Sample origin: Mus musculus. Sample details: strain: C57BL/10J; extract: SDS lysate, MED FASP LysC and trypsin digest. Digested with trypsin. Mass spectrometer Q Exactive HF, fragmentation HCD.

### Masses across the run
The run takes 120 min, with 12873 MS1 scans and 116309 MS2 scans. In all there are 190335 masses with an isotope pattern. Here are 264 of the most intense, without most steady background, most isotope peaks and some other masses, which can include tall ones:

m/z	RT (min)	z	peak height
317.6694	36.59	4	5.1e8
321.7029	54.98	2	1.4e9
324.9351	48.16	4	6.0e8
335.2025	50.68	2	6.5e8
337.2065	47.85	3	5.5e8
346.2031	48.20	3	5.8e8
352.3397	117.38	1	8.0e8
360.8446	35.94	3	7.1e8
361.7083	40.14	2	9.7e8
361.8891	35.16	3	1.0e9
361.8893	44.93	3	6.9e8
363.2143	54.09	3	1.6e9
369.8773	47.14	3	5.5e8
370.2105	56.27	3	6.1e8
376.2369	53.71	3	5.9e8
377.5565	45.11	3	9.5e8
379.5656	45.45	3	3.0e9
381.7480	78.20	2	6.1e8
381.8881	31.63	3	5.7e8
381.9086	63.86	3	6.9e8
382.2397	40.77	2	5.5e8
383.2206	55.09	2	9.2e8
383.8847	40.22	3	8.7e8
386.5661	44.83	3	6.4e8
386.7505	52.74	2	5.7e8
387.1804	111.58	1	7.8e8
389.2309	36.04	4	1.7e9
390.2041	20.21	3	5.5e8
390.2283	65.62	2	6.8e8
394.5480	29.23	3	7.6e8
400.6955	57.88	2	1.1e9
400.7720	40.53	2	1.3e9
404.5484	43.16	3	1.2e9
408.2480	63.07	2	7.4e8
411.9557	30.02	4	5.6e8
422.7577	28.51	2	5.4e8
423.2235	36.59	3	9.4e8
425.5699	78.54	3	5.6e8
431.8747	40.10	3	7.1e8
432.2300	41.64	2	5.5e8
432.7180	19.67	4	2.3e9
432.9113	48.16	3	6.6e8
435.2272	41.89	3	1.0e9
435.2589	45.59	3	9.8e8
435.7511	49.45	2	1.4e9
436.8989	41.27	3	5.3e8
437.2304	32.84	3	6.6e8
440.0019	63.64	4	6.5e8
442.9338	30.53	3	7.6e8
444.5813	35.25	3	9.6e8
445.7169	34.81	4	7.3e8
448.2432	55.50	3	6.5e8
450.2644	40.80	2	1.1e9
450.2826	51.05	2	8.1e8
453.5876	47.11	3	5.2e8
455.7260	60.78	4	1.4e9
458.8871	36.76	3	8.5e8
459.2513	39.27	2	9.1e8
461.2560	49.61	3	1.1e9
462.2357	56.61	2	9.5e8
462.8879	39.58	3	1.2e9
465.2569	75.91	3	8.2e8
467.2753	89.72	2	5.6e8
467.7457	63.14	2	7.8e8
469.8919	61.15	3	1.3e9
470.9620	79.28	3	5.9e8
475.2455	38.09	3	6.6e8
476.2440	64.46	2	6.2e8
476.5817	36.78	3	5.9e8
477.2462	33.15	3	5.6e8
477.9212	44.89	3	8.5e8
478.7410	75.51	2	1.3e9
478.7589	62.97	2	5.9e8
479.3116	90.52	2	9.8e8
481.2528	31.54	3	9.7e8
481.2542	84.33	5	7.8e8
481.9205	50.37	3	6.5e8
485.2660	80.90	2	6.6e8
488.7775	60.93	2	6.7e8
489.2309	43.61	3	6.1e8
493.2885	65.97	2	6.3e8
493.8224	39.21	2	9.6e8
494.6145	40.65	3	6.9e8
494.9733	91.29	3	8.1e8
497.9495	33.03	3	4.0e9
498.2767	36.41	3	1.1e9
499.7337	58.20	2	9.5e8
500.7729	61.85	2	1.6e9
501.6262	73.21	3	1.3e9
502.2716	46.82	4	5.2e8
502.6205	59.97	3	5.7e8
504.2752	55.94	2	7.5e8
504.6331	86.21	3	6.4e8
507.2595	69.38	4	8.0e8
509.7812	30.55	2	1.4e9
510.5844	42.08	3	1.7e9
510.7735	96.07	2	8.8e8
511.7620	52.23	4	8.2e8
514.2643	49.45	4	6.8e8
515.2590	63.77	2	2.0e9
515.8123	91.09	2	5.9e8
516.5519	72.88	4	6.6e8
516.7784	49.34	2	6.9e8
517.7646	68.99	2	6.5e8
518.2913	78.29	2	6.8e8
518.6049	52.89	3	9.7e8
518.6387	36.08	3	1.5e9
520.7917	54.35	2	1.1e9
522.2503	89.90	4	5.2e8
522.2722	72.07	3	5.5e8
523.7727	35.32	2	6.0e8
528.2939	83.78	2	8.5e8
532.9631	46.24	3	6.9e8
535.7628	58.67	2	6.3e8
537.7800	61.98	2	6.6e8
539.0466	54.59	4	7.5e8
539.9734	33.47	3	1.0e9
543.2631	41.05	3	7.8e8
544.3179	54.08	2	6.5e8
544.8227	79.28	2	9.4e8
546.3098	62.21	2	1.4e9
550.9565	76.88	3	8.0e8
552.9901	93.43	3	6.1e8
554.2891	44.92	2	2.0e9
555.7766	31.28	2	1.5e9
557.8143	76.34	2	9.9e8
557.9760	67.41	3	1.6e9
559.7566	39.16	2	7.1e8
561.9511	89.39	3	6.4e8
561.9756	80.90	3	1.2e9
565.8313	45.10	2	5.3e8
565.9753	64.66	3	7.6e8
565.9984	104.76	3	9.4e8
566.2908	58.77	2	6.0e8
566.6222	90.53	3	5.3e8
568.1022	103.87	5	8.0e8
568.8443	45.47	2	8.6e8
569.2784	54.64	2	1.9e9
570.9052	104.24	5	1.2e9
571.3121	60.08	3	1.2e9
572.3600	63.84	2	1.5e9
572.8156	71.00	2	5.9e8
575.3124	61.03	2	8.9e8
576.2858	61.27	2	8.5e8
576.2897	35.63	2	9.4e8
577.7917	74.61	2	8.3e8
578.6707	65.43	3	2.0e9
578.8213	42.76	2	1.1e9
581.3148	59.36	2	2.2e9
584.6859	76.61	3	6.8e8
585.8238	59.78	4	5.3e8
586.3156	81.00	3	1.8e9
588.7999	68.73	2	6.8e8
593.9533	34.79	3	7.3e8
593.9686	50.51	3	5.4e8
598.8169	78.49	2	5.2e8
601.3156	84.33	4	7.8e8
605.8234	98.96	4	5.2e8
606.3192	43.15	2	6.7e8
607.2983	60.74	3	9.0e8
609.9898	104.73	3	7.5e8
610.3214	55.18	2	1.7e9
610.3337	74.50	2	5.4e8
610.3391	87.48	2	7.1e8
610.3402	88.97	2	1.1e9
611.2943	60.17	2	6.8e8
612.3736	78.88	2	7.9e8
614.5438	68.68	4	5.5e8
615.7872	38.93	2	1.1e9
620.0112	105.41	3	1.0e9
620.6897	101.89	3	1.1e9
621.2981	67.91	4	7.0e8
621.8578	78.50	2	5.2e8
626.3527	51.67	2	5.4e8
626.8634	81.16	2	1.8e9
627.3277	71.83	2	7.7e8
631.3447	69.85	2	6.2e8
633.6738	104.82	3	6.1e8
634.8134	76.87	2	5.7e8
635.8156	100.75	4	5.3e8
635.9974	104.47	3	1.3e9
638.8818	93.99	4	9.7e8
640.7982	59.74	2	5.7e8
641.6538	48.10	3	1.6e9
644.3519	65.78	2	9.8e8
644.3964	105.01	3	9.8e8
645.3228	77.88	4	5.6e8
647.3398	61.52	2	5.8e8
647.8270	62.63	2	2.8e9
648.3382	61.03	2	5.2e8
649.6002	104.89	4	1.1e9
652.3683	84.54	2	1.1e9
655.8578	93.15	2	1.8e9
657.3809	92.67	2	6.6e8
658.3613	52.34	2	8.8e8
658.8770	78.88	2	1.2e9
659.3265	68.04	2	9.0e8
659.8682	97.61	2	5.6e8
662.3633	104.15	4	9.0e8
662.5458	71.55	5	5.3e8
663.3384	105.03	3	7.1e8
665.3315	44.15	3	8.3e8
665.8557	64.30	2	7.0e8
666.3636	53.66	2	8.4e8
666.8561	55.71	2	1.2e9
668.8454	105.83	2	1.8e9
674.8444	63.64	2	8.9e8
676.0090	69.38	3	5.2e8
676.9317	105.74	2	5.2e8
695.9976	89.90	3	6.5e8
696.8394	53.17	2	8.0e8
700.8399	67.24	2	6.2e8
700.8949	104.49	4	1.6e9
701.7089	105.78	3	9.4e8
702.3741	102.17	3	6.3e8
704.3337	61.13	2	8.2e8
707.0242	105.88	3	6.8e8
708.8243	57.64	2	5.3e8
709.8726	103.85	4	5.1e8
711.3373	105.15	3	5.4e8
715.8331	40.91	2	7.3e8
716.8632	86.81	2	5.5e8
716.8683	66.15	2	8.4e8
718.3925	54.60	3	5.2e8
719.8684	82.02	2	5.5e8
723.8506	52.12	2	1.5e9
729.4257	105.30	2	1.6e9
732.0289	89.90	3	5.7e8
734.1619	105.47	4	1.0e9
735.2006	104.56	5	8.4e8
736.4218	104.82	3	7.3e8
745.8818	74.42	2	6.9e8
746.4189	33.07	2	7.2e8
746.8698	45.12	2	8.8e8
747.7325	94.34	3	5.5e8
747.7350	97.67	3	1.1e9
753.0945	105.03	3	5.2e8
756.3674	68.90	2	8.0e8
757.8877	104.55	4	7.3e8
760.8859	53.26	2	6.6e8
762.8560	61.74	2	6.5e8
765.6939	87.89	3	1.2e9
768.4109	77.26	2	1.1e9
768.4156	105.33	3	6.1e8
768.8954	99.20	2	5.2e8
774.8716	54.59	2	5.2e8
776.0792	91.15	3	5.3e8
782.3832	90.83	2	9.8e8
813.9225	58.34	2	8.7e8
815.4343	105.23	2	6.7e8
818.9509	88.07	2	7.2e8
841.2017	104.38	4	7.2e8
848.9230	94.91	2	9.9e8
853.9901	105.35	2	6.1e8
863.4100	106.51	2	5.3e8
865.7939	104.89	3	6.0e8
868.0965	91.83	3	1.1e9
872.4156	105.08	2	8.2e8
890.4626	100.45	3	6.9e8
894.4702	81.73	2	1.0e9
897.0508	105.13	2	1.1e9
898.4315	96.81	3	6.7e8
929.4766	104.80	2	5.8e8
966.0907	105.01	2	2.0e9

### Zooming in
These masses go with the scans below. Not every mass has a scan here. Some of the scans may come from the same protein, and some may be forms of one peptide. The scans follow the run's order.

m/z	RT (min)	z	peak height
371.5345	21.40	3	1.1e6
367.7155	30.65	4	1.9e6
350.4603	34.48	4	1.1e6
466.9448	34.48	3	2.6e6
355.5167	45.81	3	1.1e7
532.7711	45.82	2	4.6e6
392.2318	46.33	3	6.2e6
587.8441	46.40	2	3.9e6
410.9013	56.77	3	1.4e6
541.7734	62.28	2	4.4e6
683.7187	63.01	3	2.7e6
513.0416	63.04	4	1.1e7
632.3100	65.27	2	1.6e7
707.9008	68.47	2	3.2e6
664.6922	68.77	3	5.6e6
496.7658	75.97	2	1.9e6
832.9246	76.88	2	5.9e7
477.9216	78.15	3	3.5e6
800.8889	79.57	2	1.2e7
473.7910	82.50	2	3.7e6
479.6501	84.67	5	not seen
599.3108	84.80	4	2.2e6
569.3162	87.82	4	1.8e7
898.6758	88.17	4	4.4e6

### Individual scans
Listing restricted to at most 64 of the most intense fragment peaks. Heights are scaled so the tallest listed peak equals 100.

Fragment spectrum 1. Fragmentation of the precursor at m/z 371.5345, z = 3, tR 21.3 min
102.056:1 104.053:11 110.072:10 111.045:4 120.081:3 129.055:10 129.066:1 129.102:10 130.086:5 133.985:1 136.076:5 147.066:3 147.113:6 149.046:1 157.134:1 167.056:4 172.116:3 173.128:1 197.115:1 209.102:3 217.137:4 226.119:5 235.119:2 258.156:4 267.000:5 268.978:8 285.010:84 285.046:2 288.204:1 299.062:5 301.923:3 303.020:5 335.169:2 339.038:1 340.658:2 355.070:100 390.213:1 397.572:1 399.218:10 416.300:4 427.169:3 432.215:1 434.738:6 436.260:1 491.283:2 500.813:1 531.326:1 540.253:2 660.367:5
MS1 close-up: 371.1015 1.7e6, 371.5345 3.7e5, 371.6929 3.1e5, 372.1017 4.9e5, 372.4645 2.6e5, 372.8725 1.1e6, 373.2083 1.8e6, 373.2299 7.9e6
Possible peptides: {"MLAHEDLRK": "99%"}
Ions assigned: 147.113 is y1, 416.300 is y3, 531.326 is y4, 660.367 is y5, 399.218 is y6++, 434.738 is y7++, 491.283 is y8++, 129.102 is y1-H2O, 130.086 is y1-NH3, 390.213 is y6-H2O++, 217.137 is a2, 102.056 is imm. E, 104.053 is imm. M, 110.072 is imm. H

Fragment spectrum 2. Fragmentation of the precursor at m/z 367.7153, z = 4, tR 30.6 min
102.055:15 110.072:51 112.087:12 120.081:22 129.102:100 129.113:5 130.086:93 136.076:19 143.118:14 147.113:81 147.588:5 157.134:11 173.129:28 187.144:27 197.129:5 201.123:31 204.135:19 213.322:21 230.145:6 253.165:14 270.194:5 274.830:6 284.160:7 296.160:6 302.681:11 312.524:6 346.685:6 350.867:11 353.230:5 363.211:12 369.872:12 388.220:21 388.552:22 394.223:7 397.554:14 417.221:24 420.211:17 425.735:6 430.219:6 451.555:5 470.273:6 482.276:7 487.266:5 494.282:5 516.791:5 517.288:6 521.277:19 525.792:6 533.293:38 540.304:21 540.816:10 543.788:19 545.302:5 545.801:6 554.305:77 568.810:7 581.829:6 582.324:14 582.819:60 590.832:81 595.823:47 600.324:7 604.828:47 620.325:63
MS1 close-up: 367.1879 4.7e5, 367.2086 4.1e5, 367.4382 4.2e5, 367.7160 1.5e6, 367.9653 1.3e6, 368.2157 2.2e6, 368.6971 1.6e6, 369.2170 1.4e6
Possible peptides: {"HRSLARELSGTIK": "99%"}
Ions assigned: 147.113 is y1, 147.588 is b2++, 494.282 is b4, 425.735 is b7++, 284.160 is b7+++, 482.276 is b8++, 525.792 is b9++, 350.867 is b9+++, 554.305 is b10++, 369.872 is b10+++, 604.828 is b11++, 129.102 is y1-H2O, 130.086 is y1-NH3, 201.123 is y4-NH3++, 417.221 is b7-NH3++, 516.791 is b9-H2O++, 517.288 is b9-NH3++, 545.302 is b10-H2O++, 595.823 is b11-H2O++, 363.211 is precursor-H2O++++, 470.273 is int LARE, 102.055 is imm. E, 110.072 is imm. H, 112.087 is imm. R-NH3, 129.113 is imm. R, 545.801 is b10-H2O++ isotope

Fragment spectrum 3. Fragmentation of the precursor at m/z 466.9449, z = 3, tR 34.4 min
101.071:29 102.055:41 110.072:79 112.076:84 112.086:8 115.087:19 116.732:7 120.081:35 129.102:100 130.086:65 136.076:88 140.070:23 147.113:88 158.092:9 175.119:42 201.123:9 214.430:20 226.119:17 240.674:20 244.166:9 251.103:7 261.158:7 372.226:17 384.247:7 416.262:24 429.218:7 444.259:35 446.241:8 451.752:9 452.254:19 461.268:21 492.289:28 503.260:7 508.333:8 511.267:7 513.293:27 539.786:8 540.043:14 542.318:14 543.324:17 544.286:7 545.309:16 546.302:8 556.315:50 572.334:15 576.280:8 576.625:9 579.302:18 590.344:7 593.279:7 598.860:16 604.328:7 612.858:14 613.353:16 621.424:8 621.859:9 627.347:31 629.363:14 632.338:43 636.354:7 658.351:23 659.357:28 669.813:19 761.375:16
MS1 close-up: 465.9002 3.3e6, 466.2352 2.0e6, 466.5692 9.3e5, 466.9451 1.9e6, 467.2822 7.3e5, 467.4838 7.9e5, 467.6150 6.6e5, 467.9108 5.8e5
Possible peptides: {"VRRLLESEQLR": "99%"}
Ions assigned: 175.119 is y1, 416.262 is y3, 545.309 is y4, 632.338 is y5, 761.375 is y6, 572.334 is y9++, 384.247 is b6++, 492.289 is b8++, 556.315 is b9++, 612.858 is b10++, 158.092 is y1-NH3, 429.218 is y7-NH3++, 120.081 is b2-NH3++, 508.333 is b4-NH3, 621.424 is b5-NH3, 461.268 is precursor-NH3+++, 101.071 is imm. Q, 102.055 is imm. E, 112.086 is imm. R-NH3

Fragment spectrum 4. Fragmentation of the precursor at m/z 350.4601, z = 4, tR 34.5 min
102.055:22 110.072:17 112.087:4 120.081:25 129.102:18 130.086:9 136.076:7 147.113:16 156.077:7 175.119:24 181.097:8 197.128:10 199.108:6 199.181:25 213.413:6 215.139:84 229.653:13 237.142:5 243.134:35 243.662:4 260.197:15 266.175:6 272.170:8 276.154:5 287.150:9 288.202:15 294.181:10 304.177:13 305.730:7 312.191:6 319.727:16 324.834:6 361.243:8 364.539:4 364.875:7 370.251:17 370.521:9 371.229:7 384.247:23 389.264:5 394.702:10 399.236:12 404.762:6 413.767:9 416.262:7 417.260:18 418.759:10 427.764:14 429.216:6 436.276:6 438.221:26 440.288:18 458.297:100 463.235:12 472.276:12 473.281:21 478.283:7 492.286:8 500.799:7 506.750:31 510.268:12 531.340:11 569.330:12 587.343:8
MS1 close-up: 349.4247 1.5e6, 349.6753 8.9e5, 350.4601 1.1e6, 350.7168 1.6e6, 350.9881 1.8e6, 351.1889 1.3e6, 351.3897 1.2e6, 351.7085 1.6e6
Same neutral mass as scan 3, at another charge and at about the same time. Shared peaks include that scan's b6++, b8++, y1 and y3.
Possible peptides: {"VRRLLESEQLR": "99%"}
Ions assigned: 175.119 is y1, 288.202 is y2, 416.262 is y3, 319.727 is b5++, 384.247 is b6++, 427.764 is b7++, 492.286 is b8++, 399.236 is y3-NH3, 120.081 is b2-NH3++, 418.759 is b7-H2O++, 102.055 is imm. E, 112.087 is imm. R-NH3

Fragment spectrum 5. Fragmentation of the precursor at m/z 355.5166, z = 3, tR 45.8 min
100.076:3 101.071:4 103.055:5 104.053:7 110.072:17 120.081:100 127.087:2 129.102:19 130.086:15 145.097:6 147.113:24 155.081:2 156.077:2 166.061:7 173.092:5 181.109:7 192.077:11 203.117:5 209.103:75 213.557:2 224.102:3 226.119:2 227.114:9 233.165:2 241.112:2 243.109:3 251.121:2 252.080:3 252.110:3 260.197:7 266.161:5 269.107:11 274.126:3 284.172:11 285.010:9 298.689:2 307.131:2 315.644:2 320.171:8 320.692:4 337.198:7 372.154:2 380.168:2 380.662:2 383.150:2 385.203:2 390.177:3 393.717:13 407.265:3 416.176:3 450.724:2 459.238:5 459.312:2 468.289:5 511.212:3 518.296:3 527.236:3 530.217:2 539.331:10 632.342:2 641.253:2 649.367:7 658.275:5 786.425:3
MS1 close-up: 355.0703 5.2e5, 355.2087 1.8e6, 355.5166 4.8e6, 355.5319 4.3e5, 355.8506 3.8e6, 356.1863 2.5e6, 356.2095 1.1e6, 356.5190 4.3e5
Possible peptides: {"FMHNQFLK": "99%"}
Ions assigned: 147.113 is y1, 260.197 is y2, 407.265 is y3, 649.367 is y5, 786.425 is y6, 393.717 is y6++, 459.238 is y7++, 416.176 is b3, 530.217 is b4, 658.275 is b5, 129.102 is y1-H2O, 130.086 is y1-NH3, 518.296 is y4-NH3, 632.342 is y5-NH3, 385.203 is y6-NH3++, 450.724 is y7-NH3++, 641.253 is b5-NH3, 251.121 is a2, 241.112 is int MH-CO, 243.109 is int NQ, 252.110 is int HN, 269.107 is int MH, 380.168 is int HNQ, 383.150 is int MHN, 390.177 is int NQF, 511.212 is int MHNQ, 527.236 is int HNQF, 101.071 is imm. Q, 104.053 is imm. M, 110.072 is imm. H, 120.081 is imm. F

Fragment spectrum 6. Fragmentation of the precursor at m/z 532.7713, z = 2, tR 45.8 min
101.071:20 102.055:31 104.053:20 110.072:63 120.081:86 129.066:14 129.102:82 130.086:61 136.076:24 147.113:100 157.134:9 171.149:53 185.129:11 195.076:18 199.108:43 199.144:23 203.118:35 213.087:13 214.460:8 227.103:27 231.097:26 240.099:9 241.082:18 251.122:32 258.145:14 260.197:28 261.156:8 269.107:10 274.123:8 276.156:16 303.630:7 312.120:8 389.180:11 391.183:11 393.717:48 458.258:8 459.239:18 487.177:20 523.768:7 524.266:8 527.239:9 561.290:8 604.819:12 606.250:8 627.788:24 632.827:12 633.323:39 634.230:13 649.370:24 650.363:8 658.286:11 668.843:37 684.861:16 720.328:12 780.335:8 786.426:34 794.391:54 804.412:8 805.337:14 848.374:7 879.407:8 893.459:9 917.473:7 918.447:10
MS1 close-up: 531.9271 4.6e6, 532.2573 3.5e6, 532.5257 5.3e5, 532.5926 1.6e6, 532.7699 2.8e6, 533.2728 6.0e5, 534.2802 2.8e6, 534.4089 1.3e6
The same neutral mass as scan 5, in a different charge state and at about the same time. Recurring here: that scan's b5, y1, y2, y5, y6, y6++ and y7++.
Possible peptides: {"FMHNQFLK": "99%"}
Ions assigned: 147.113 is y1, 260.197 is y2, 649.370 is y5, 786.426 is y6, 393.717 is y6++, 917.473 is y7, 459.239 is y7++, 658.286 is b5, 805.337 is b6, 918.447 is b7, 129.102 is y1-H2O, 130.086 is y1-NH3, 251.122 is a2, 523.768 is precursor-H2O++, 524.266 is precursor-NH3++, 527.239 is int HNQF, 101.071 is imm. Q, 104.053 is imm. M, 110.072 is imm. H, 120.081 is imm. F

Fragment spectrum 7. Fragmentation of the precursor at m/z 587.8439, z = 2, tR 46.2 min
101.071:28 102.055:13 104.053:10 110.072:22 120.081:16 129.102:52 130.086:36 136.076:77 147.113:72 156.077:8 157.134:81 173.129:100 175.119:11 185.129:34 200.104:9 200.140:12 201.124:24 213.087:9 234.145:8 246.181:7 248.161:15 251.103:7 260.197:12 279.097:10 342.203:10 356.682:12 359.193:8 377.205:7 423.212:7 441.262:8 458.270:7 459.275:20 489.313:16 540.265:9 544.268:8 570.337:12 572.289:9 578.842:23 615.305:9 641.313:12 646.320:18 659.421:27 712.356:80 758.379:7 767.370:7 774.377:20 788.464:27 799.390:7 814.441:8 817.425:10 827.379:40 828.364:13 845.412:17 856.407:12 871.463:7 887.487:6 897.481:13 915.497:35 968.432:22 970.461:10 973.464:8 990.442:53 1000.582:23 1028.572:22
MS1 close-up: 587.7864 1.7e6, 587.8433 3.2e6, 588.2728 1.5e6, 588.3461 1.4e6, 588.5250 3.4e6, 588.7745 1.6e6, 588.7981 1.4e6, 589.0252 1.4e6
Possible peptides: {"SLARELSGTIK": "90%"}
Ions assigned: 147.113 is y1, 260.197 is y2, 201.124 is b2, 814.441 is b8, 915.497 is b9, 1028.572 is b10, 129.102 is y1-H2O, 130.086 is y1-NH3, 897.481 is b9-H2O, 173.129 is a2, 1000.582 is a10, 578.842 is precursor-H2O++, 359.193 is int LSGT, 102.055 is imm. E
Another precursor seems to contribute: NIRMMQAQEAVSRVK (3+, m/z 587.65): 246.181 is y2, 489.313 is y4, 646.320 is b5, 659.421 is y6, 774.377 is b6, 788.464 is y7, 845.412 is b7, 973.464 is b8

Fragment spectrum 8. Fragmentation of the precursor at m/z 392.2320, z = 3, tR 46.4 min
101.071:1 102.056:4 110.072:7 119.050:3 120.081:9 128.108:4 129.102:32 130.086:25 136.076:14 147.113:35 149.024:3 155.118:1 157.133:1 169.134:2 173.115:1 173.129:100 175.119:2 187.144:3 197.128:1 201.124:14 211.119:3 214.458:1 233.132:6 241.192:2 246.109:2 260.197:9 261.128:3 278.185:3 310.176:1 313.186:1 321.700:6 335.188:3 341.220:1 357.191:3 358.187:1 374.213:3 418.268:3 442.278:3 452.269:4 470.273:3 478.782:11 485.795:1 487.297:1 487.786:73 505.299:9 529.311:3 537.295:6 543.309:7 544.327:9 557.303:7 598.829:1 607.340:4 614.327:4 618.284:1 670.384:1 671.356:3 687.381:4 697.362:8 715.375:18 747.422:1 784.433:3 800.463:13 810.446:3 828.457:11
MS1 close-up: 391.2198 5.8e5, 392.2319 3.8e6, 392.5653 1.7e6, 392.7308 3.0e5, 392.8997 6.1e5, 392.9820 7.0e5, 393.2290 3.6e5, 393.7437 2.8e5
The same neutral mass as scan 7, in a different charge state and at about the same time. Recurring here: that scan's b2, y1 and y2.
Possible peptides: {"SLARELSGTIK": "99%"}
Ions assigned: 147.113 is y1, 260.197 is y2, 418.268 is y4, 505.299 is y5, 747.422 is y7, 374.213 is y7++, 452.269 is y8++, 487.786 is y9++, 544.327 is y10++, 201.124 is b2, 557.303 is b5, 670.384 is b6, 129.102 is y1-H2O, 130.086 is y1-NH3, 478.782 is y9-H2O++, 173.129 is a2, 529.311 is a5, 246.109 is int SGT, 357.191 is int ARE, 470.273 is int LARE, 102.056 is imm. E

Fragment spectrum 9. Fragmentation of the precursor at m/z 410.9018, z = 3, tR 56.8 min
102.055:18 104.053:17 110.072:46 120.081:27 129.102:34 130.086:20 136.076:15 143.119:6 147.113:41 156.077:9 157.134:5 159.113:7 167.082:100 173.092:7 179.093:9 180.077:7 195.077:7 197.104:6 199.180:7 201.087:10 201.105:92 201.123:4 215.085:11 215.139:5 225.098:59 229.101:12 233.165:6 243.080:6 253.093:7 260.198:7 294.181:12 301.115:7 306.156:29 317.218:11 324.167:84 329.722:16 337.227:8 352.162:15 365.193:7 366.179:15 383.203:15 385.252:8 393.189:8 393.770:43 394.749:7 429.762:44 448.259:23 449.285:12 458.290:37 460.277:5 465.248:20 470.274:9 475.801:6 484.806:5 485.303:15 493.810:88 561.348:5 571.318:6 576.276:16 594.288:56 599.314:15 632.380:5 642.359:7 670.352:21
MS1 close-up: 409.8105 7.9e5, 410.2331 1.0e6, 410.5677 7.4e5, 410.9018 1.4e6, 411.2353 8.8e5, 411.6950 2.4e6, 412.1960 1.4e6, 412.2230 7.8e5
Possible peptides: {"LREAEAIMGLK": "90%"}
Ions assigned: 147.113 is y1, 260.198 is y2, 317.218 is y3, 159.113 is y3++, 448.259 is y4, 561.348 is y5, 632.380 is y6, 470.274 is b4, 599.314 is b5, 670.352 is b6, 129.102 is y1-H2O, 130.086 is y1-NH3, 571.318 is a5, 642.359 is a6, 102.055 is imm. E, 104.053 is imm. M

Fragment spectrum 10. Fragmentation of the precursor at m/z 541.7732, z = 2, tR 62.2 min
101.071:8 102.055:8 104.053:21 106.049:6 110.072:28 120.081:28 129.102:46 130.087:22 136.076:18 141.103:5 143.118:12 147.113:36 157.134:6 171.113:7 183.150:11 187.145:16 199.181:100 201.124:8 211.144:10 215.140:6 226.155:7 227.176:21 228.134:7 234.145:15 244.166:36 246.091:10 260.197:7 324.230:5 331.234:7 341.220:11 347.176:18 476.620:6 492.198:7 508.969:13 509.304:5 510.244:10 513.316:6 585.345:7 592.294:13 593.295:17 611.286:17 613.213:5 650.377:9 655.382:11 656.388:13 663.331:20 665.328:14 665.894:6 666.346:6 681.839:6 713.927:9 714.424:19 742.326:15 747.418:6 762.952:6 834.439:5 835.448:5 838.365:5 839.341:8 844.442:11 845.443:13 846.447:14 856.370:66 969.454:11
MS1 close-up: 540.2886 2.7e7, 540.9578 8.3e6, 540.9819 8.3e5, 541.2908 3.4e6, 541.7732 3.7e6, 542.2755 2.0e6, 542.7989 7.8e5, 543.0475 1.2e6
Possible peptides: {"LINMTYCPK": "99%"}
Ions assigned: 147.113 is y1, 244.166 is y2, 347.176 is y3, 510.244 is y4, 611.286 is y5, 742.326 is y6, 856.370 is y7, 969.454 is y8, 227.176 is b2, 341.220 is b3, 129.102 is y1-H2O, 130.087 is y1-NH3, 226.155 is y2-H2O, 838.365 is y7-H2O, 839.341 is y7-NH3, 199.181 is a2, 228.134 is int IN, 246.091 is int NM, 104.053 is imm. M, 136.076 is imm. Y

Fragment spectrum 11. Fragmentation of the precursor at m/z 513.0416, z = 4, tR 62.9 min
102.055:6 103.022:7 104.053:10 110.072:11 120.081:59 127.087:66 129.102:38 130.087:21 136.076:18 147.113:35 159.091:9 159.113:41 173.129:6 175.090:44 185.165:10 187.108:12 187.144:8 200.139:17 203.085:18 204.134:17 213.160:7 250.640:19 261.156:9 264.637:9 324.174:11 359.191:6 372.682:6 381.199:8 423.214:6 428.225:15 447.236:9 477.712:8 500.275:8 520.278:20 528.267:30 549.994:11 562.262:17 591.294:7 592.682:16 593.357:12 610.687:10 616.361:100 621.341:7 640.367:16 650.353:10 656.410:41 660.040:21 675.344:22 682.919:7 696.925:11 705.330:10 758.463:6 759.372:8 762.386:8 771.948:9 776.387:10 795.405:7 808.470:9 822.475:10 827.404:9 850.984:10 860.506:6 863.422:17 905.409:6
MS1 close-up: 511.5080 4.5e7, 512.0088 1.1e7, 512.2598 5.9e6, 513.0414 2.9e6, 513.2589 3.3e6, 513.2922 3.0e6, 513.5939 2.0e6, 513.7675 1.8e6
Possible peptides: {"AMAQLRVPQLGPRAPSATGK": "90%"}
Ions assigned: 147.113 is y1, 204.134 is y2, 640.367 is y13++, 549.994 is y16+++, 592.682 is y17+++, 616.361 is y18+++, 660.040 is y19+++, 203.085 is b2, 129.102 is y1-H2O, 130.087 is y1-NH3, 187.108 is y2-NH3, 359.191 is y4-NH3, 175.090 is a2, 104.053 is imm. M
Another precursor seems to contribute: RHSFFSTIDWNK (3+, m/z 513.26): 261.156 is y2, 381.199 is b3, 447.236 is y3, 528.267 is b4, 562.262 is y4, 675.344 is y5, 863.422 is b7

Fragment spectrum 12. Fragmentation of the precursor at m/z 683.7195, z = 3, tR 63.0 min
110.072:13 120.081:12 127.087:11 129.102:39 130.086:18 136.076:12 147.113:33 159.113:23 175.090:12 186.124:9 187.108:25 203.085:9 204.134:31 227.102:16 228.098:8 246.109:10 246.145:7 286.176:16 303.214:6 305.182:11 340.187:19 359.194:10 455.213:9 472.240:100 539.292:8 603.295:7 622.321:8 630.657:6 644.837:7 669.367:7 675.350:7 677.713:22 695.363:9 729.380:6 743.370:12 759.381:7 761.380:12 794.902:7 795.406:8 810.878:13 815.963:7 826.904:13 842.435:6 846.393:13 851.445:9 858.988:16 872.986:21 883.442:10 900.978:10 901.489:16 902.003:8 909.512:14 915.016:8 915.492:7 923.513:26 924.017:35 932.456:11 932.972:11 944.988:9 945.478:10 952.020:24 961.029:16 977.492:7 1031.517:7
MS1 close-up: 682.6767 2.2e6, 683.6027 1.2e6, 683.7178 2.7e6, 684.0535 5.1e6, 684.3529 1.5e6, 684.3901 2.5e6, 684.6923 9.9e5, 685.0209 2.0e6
Same neutral mass as scan 11, in a different charge state and at about the same time. Recurring here: that scan's b2, y1 and y2.
Possible peptides: {"AMAQLRVPQLGPRAPSATGK": "60%", "another sequence or form": "40%"}
Ions assigned: 147.113 is y1, 204.134 is y2, 305.182 is y3, 203.085 is b2, 872.986 is b17++, 923.513 is b18++, 952.020 is b19++, 129.102 is y1-H2O, 130.086 is y1-NH3, 186.124 is y2-H2O, 187.108 is y2-NH3, 359.194 is y4-NH3, 175.090 is a2, 677.713 is precursor-H2O+++, 924.017 is b18++ isotope

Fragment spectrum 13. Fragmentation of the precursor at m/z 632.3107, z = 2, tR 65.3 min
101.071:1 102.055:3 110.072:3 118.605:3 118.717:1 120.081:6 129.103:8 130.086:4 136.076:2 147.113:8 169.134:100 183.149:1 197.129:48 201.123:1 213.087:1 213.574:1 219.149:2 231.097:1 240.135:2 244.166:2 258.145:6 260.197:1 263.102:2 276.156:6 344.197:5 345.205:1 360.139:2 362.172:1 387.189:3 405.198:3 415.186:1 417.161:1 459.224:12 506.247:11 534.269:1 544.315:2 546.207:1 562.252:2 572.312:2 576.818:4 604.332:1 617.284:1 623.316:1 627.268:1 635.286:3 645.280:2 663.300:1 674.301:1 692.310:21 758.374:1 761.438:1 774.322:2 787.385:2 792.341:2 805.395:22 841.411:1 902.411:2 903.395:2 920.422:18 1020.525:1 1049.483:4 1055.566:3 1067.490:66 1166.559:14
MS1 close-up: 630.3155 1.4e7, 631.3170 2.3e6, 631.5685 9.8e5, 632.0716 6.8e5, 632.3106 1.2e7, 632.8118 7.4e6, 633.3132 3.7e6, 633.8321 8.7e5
Possible peptides: {"PVFDLGETEEK": "99%"}
Ions assigned: 147.113 is y1, 276.156 is y2, 405.198 is y3, 506.247 is y4, 635.286 is y5, 692.310 is y6, 805.395 is y7, 920.422 is y8, 1067.490 is y9, 1166.559 is y10, 197.129 is b2, 344.197 is b3, 459.224 is b4, 572.312 is b5, 758.374 is b7, 129.103 is y1-H2O, 130.086 is y1-NH3, 258.145 is y2-H2O, 387.189 is y3-H2O, 617.284 is y5-H2O, 674.301 is y6-H2O, 787.385 is y7-H2O, 902.411 is y8-H2O, 903.395 is y8-NH3, 1049.483 is y9-H2O, 841.411 is b8-H2O, 169.134 is a2, 544.315 is a5, 213.087 is int ET-H2O, 231.097 is int ET, 263.102 is int FD, 360.139 is int ETE, 362.172 is int VFD, 415.186 is int DLGE, 417.161 is int GETE, 102.055 is imm. E, 120.081 is imm. F

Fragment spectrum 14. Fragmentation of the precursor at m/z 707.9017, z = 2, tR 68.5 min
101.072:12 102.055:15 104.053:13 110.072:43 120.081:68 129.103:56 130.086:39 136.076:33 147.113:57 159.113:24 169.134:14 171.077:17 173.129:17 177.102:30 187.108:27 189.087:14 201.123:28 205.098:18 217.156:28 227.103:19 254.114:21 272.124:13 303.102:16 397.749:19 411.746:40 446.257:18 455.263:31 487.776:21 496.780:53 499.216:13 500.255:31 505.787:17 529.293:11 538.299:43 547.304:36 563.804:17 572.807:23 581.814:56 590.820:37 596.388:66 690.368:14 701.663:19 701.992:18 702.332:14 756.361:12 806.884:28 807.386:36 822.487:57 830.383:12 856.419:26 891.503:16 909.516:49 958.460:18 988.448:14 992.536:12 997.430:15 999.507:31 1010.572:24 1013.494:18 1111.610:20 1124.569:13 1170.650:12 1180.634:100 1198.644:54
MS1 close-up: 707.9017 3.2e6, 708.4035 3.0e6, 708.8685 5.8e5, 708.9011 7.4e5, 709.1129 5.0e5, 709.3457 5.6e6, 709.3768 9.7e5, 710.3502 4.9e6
Possible peptides: {"LLRVNPESTTSVV": "99%"}
Ions assigned: 217.156 is y2, 596.388 is b5, 822.487 is b7, 411.746 is b7++, 909.516 is b8, 455.263 is b8++, 1010.572 is b9, 505.787 is b9++, 1111.610 is b10, 1198.644 is b11, 891.503 is b8-H2O, 446.257 is b8-H2O++, 496.780 is b9-H2O++, 547.304 is b10-H2O++, 1180.634 is b11-H2O, 590.820 is b11-H2O++, 1170.650 is a11, 102.055 is imm. E

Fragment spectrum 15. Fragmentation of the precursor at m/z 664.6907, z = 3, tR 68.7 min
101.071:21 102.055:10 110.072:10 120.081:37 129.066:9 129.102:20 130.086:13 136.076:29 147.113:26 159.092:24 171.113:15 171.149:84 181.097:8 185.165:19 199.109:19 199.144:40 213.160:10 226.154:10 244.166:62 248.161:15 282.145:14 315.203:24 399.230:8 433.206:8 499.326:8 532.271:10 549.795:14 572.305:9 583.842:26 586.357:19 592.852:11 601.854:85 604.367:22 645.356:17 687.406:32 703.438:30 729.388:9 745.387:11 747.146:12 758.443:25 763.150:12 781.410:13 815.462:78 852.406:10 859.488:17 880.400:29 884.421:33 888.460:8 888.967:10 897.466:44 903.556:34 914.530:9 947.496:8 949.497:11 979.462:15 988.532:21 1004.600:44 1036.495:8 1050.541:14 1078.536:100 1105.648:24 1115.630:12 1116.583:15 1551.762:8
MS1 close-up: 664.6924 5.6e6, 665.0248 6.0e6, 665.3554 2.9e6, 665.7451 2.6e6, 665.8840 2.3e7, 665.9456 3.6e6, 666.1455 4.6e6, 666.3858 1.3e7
Possible peptides: {"VVYLRCTGGEVGATSALAPK": "99%"}
Ions assigned: 147.113 is y1, 244.166 is y2, 315.203 is y3, 499.326 is y5, 586.357 is y6, 687.406 is y7, 758.443 is y8, 815.462 is y9, 914.530 is y10, 897.466 is y18++, 199.144 is b2, 949.497 is b9, 1078.536 is b10, 129.102 is y1-H2O, 130.086 is y1-NH3, 226.154 is y2-H2O, 399.230 is y9-H2O++, 888.460 is y18-H2O++, 171.149 is a2, 1050.541 is a10, 101.071 is int GA-CO, 129.066 is int GA, 102.055 is imm. E, 136.076 is imm. Y, 888.967 is y18-H2O++ isotope
Another precursor seems to contribute: VLQETILVEER (2+, m/z 664.88): 213.160 is b2, 433.206 is y3, 532.271 is y4, 645.356 is y5, 859.488 is y7, 988.532 is y8, 1116.583 is y9

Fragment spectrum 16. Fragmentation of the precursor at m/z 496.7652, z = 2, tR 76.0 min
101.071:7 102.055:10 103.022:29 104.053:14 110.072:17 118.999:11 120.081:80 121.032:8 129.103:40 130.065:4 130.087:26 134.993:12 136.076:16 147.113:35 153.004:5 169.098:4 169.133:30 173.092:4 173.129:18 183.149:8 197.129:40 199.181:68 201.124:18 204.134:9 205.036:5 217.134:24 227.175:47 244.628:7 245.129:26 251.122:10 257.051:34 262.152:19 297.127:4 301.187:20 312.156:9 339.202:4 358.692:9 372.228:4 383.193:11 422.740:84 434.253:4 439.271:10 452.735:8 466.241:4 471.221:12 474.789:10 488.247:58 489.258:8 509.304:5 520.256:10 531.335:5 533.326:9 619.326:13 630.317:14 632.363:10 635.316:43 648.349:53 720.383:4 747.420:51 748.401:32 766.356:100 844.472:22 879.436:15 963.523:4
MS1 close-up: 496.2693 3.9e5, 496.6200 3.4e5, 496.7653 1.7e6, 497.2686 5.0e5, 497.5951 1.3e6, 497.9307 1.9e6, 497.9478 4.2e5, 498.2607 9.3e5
Possible peptides: {"LLMFPESR": "99%"}
Ions assigned: 262.152 is y2, 488.247 is y4, 244.628 is y4++, 635.316 is y5, 766.356 is y6, 879.436 is y7, 227.175 is b2, 471.221 is y4-NH3, 199.181 is a2, 489.258 is int LMFP, 102.055 is imm. E, 104.053 is imm. M, 120.081 is imm. F

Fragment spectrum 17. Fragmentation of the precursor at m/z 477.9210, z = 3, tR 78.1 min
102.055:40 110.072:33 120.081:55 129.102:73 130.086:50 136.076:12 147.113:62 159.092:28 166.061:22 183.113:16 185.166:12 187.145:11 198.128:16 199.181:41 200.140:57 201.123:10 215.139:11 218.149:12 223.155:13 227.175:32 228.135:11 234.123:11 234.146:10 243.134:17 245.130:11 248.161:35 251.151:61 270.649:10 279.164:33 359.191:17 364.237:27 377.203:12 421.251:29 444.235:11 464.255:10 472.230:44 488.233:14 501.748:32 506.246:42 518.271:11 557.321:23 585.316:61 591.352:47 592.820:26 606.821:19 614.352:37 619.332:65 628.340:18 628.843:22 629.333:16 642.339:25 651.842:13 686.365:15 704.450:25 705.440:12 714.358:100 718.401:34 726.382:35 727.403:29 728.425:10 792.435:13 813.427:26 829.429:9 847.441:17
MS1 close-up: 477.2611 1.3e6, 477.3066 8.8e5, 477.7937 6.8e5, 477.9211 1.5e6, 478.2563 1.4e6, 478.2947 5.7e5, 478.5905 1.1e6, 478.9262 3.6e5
Possible peptides: {"REWLEVLEETK": "99%"}
Ions assigned: 147.113 is y1, 248.161 is y2, 377.203 is y3, 506.246 is y4, 619.332 is y5, 718.401 is y6, 847.441 is y7, 472.230 is b3, 585.316 is b4, 714.358 is b5, 813.427 is b6, 129.102 is y1-H2O, 130.086 is y1-NH3, 359.191 is y3-H2O, 488.233 is y4-H2O, 829.429 is y7-H2O, 444.235 is a3, 557.321 is a4, 686.365 is a5, 102.055 is imm. E, 159.092 is imm. W

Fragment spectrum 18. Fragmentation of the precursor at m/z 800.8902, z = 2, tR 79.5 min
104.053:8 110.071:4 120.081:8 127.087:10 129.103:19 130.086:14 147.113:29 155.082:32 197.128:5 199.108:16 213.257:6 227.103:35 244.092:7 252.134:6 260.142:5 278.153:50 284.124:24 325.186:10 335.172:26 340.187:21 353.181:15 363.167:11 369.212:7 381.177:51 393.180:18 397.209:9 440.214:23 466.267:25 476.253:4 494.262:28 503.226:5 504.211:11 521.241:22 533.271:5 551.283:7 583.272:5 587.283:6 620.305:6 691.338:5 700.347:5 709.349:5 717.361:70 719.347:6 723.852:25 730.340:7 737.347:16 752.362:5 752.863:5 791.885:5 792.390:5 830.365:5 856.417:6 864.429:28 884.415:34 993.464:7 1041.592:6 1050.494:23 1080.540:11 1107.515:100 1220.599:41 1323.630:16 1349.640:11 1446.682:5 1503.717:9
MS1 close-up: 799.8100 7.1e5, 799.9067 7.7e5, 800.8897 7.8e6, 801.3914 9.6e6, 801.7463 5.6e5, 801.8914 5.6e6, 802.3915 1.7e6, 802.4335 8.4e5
Possible peptides: {"PGPELGGEFPVQDMK": "99%"}
Ions assigned: 147.113 is y1, 278.153 is y2, 393.180 is y3, 521.241 is y4, 620.305 is y5, 717.361 is y6, 864.429 is y7, 993.464 is y8, 1050.494 is y9, 1107.515 is y10, 1220.599 is y11, 1349.640 is y12, 1446.682 is y13, 723.852 is y13++, 1503.717 is y14, 752.362 is y14++, 155.082 is b2, 252.134 is b3, 381.177 is b4, 494.262 is b5, 551.283 is b6, 737.347 is b8, 884.415 is b9, 1080.540 is b11, 1323.630 is b13, 129.103 is y1-H2O, 130.086 is y1-NH3, 260.142 is y2-H2O, 503.226 is y4-H2O, 504.211 is y4-NH3, 363.167 is b4-H2O, 476.253 is b5-H2O, 533.271 is b6-H2O, 127.087 is a2, 353.181 is a4, 466.267 is a5, 709.349 is a8, 856.417 is a9, 791.885 is precursor-H2O++, 197.128 is int PV, 199.108 is int PE-CO, 227.103 is int PE, 244.092 is int QD, 284.124 is int GPE, 325.186 is int PVQ, 340.187 is int PEL, 397.209 is int GPEL, 440.214 is int PVQD, 583.272 is int PELGGE, 104.053 is imm. M, 120.081 is imm. F, 752.863 is y14++ isotope, 792.390 is precursor-H2O++ isotope

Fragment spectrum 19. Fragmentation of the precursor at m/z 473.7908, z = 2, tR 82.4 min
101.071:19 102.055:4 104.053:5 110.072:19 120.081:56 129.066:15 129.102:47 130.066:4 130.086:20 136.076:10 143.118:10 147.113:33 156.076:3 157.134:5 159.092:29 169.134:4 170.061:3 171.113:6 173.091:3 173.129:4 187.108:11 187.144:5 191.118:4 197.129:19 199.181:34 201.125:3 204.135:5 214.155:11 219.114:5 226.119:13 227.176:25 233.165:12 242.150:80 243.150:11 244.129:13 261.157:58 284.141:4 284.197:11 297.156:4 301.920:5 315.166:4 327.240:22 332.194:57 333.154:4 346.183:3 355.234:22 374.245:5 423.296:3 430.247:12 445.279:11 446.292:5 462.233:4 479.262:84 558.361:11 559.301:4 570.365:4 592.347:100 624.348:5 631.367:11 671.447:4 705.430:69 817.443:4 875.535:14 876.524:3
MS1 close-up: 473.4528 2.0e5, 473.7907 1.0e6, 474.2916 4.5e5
Possible peptides: {"AGLLIFANK": "98%"}
Ions assigned: 147.113 is y1, 261.157 is y2, 332.194 is y3, 479.262 is y4, 592.347 is y5, 705.430 is y6, 875.535 is y8, 129.066 is b2, 242.150 is b3, 355.234 is b4, 129.102 is y1-H2O, 130.086 is y1-NH3, 244.129 is y2-NH3, 315.166 is y3-NH3, 462.233 is y4-NH3, 101.071 is a2, 214.155 is a3, 327.240 is a4, 143.118 is int GL-CO, 171.113 is int GL, 191.118 is int FA-CO, 199.181 is int LL-CO, 219.114 is int FA, 227.176 is int LL, 284.197 is int GLL, 333.154 is int FAN, 374.245 is int LIF, 445.279 is int LIFA, 120.081 is imm. F, 243.150 is b3 isotope

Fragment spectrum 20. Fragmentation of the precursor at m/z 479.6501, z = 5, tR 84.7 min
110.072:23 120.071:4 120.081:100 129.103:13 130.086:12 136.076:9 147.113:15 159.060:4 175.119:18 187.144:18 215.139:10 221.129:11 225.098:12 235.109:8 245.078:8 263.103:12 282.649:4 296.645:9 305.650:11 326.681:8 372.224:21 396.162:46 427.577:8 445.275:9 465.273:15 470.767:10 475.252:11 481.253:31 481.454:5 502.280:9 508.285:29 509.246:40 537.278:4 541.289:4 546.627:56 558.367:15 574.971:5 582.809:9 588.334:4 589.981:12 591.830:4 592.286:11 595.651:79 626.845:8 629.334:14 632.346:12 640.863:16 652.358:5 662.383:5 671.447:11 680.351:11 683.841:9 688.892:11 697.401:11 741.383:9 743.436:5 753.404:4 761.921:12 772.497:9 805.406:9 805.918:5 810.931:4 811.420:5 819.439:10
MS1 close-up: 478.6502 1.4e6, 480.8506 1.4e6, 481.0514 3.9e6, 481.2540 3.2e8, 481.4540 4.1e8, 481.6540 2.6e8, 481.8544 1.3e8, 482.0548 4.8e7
Possible peptides: {"HSGNITFDEIVNIARQMRHR": "90%"}
Ions assigned: 175.119 is y1, 640.863 is y10++, 427.577 is y10+++, 697.401 is y11++, 465.273 is y11+++, 761.921 is y12++, 508.285 is y12+++, 819.439 is y13++, 546.627 is y13+++, 595.651 is y14+++, 629.334 is y15+++, 225.098 is b2, 396.162 is b4, 509.246 is b5, 305.650 is b6++, 582.809 is y9-NH3++, 632.346 is y10-NH3++, 688.892 is y11-NH3++, 753.404 is y12-NH3++, 810.931 is y13-NH3++, 592.286 is b6-H2O, 296.645 is b6-H2O++, 481.253 is a5, 187.144 is int IT-CO, 215.139 is int IT, 235.109 is int FD-CO, 245.078 is int DE, 263.103 is int FD, 110.072 is imm. H, 120.081 is imm. F

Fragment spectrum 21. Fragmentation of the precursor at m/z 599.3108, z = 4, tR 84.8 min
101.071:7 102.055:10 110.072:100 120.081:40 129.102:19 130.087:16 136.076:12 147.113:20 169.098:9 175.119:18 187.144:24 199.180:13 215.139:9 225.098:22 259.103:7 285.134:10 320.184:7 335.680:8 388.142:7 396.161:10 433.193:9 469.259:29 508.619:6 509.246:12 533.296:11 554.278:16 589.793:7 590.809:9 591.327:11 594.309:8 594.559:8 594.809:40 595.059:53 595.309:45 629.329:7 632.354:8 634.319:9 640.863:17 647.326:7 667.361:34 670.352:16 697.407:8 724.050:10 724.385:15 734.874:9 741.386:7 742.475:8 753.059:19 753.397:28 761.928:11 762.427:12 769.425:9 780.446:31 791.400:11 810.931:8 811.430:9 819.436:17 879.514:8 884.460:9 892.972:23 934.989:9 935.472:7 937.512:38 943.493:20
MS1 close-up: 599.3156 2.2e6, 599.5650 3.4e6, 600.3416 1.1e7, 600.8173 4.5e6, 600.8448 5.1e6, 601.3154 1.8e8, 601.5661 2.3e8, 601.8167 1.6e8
Same neutral mass as scan 20, in a different charge state and at about the same time. Shared peaks include scan 20's b4, b5, y1, y10++, y11++, y12++, y13++ and y15+++.
Possible peptides: {"HSGNITFDEIVNIARQMRHR": "99%"}
Ions assigned: 175.119 is y1, 591.327 is y9++, 640.863 is y10++, 697.407 is y11++, 761.928 is y12++, 819.436 is y13++, 892.972 is y14++, 943.493 is y15++, 629.329 is y15+++, 724.050 is y18+++, 753.059 is y19+++, 225.098 is b2, 396.161 is b4, 509.246 is b5, 632.354 is y10-NH3++, 810.931 is y13-NH3++, 884.460 is y14-NH3++, 934.989 is y15-NH3++, 594.809 is precursor-H2O++++, 595.059 is precursor-NH3++++, 187.144 is int IT-CO, 215.139 is int IT, 259.103 is int SGN, 101.071 is imm. Q, 102.055 is imm. E, 110.072 is imm. H, 120.081 is imm. F, 595.309 is precursor-NH3++++ isotope, 724.385 is y18+++ isotope, 753.397 is y19+++ isotope, 762.427 is y12++ isotope, 811.430 is y13-NH3++ isotope

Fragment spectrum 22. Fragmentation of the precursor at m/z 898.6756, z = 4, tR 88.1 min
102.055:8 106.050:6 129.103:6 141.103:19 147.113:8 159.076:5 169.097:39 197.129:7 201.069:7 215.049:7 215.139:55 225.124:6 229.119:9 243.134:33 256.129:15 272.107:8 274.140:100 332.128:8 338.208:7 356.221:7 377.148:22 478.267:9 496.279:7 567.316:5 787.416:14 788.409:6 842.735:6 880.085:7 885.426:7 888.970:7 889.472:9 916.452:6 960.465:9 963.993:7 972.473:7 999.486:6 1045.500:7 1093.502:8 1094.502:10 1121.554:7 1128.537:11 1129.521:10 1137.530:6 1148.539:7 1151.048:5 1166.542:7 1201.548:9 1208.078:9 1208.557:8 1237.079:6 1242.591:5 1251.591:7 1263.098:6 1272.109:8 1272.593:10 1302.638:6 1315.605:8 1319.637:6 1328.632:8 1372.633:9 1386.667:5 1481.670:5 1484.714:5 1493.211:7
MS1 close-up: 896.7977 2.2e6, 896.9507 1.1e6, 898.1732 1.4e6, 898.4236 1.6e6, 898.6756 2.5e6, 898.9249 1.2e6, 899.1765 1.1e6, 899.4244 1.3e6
Possible peptides: {"EILGTAQSVGCNVDGRHPHDIIDDINSGAVECPAS isolated at M+2": "60%", "another sequence or form": "40%"}
Ions assigned: 106.050 is y1, 274.140 is y3, 377.148 is y4, 243.134 is b2, 356.221 is b3, 1272.109 is b24++, 1328.632 is b25++, 1493.211 is b29++, 159.076 is y2-H2O, 256.129 is y3-H2O, 1093.502 is y21-NH3++, 225.124 is b2-H2O, 338.208 is b3-H2O, 496.279 is b5-H2O, 567.316 is b6-H2O, 1148.539 is b22-NH3++, 1263.098 is b24-H2O++, 1319.637 is b25-H2O++, 1484.714 is b29-NH3++, 102.055 is a1, 215.139 is a2, 141.103 is int PA-CO, 169.097 is int PA, 201.069 is int CP, 229.119 is int DI, 272.107 is int CPA, 332.128 is int VEC

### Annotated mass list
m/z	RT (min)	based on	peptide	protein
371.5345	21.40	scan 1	MLAHEDLRK	Arl5a (or a close relative)
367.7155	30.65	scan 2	HRSLARELSGTIK	Rpl12
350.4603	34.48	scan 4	VRRLLESEQLR	Madd
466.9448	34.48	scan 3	VRRLLESEQLR	Madd
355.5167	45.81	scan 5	FMHNQFLK	Madd
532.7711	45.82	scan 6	FMHNQFLK	Madd
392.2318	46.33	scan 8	SLARELSGTIK	Rpl12
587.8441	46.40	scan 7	SLARELSGTIK	Rpl12
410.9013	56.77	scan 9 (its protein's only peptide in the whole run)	LREAEAIMGLK	Evi5 (rests on one peptide)
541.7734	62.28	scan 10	LINMTYCPK	Madd
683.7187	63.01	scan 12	AMAQLRVPQLGPRAPSATGK (uncertain)	Madd, if the peptide is right
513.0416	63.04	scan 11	AMAQLRVPQLGPRAPSATGK	Madd
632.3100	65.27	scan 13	PVFDLGETEEK	Madd
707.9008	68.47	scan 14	LLRVNPESTTSVV	Exoc8
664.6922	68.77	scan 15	VVYLRCTGGEVGATSALAPK	Rpl12
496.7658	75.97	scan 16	LLMFPESR	Exoc8
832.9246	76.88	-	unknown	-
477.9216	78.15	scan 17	REWLEVLEETK	Exoc8
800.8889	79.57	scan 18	PGPELGGEFPVQDMK	Madd
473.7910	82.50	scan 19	AGLLIFANK	Arl5a
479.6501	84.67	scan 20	HSGNITFDEIVNIARQMRHR	Rpl12
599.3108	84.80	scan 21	HSGNITFDEIVNIARQMRHR	Rpl12
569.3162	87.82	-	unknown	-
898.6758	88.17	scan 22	EILGTAQSVGCNVDGRHPHDIIDDINSGAVECPAS isolated at M+2 (uncertain)	Rpl12, if the peptide is right

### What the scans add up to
- Scans 1 and 19: 2 peptides of ADP-ribosylation factor-like protein 5A (Arl5a, Q80ZU0). These scans cover residues 109-126 of its 179 residues. 1 of the peptides could also come from a close relative.
- Scans 2, 7, 8, 15, 20 and 21: 4 peptides of Large ribosomal subunit protein uL11 (Rpl12, P35979). These scans cover residues 12-31 and 100-130 of its 165 residues. Scan 22 may belong here too.
- Scans 3, 4, 5, 6, 10, 11, 13 and 18: 6 peptides of MAP kinase-activating death domain protein (Madd, Q80U28). These scans cover residues 965-975, 1081-1100, 1144-1154, 1479-1487, 1534-1548 and 1566-1573 of its 1577 residues. Scan 12 may belong here too.
- Scans 14, 16 and 17: 3 peptides of Exocyst complex component 8 (Exoc8, Q6PGF7). These scans cover residues 244-251, 262-272 and 704-716 of its 716 residues.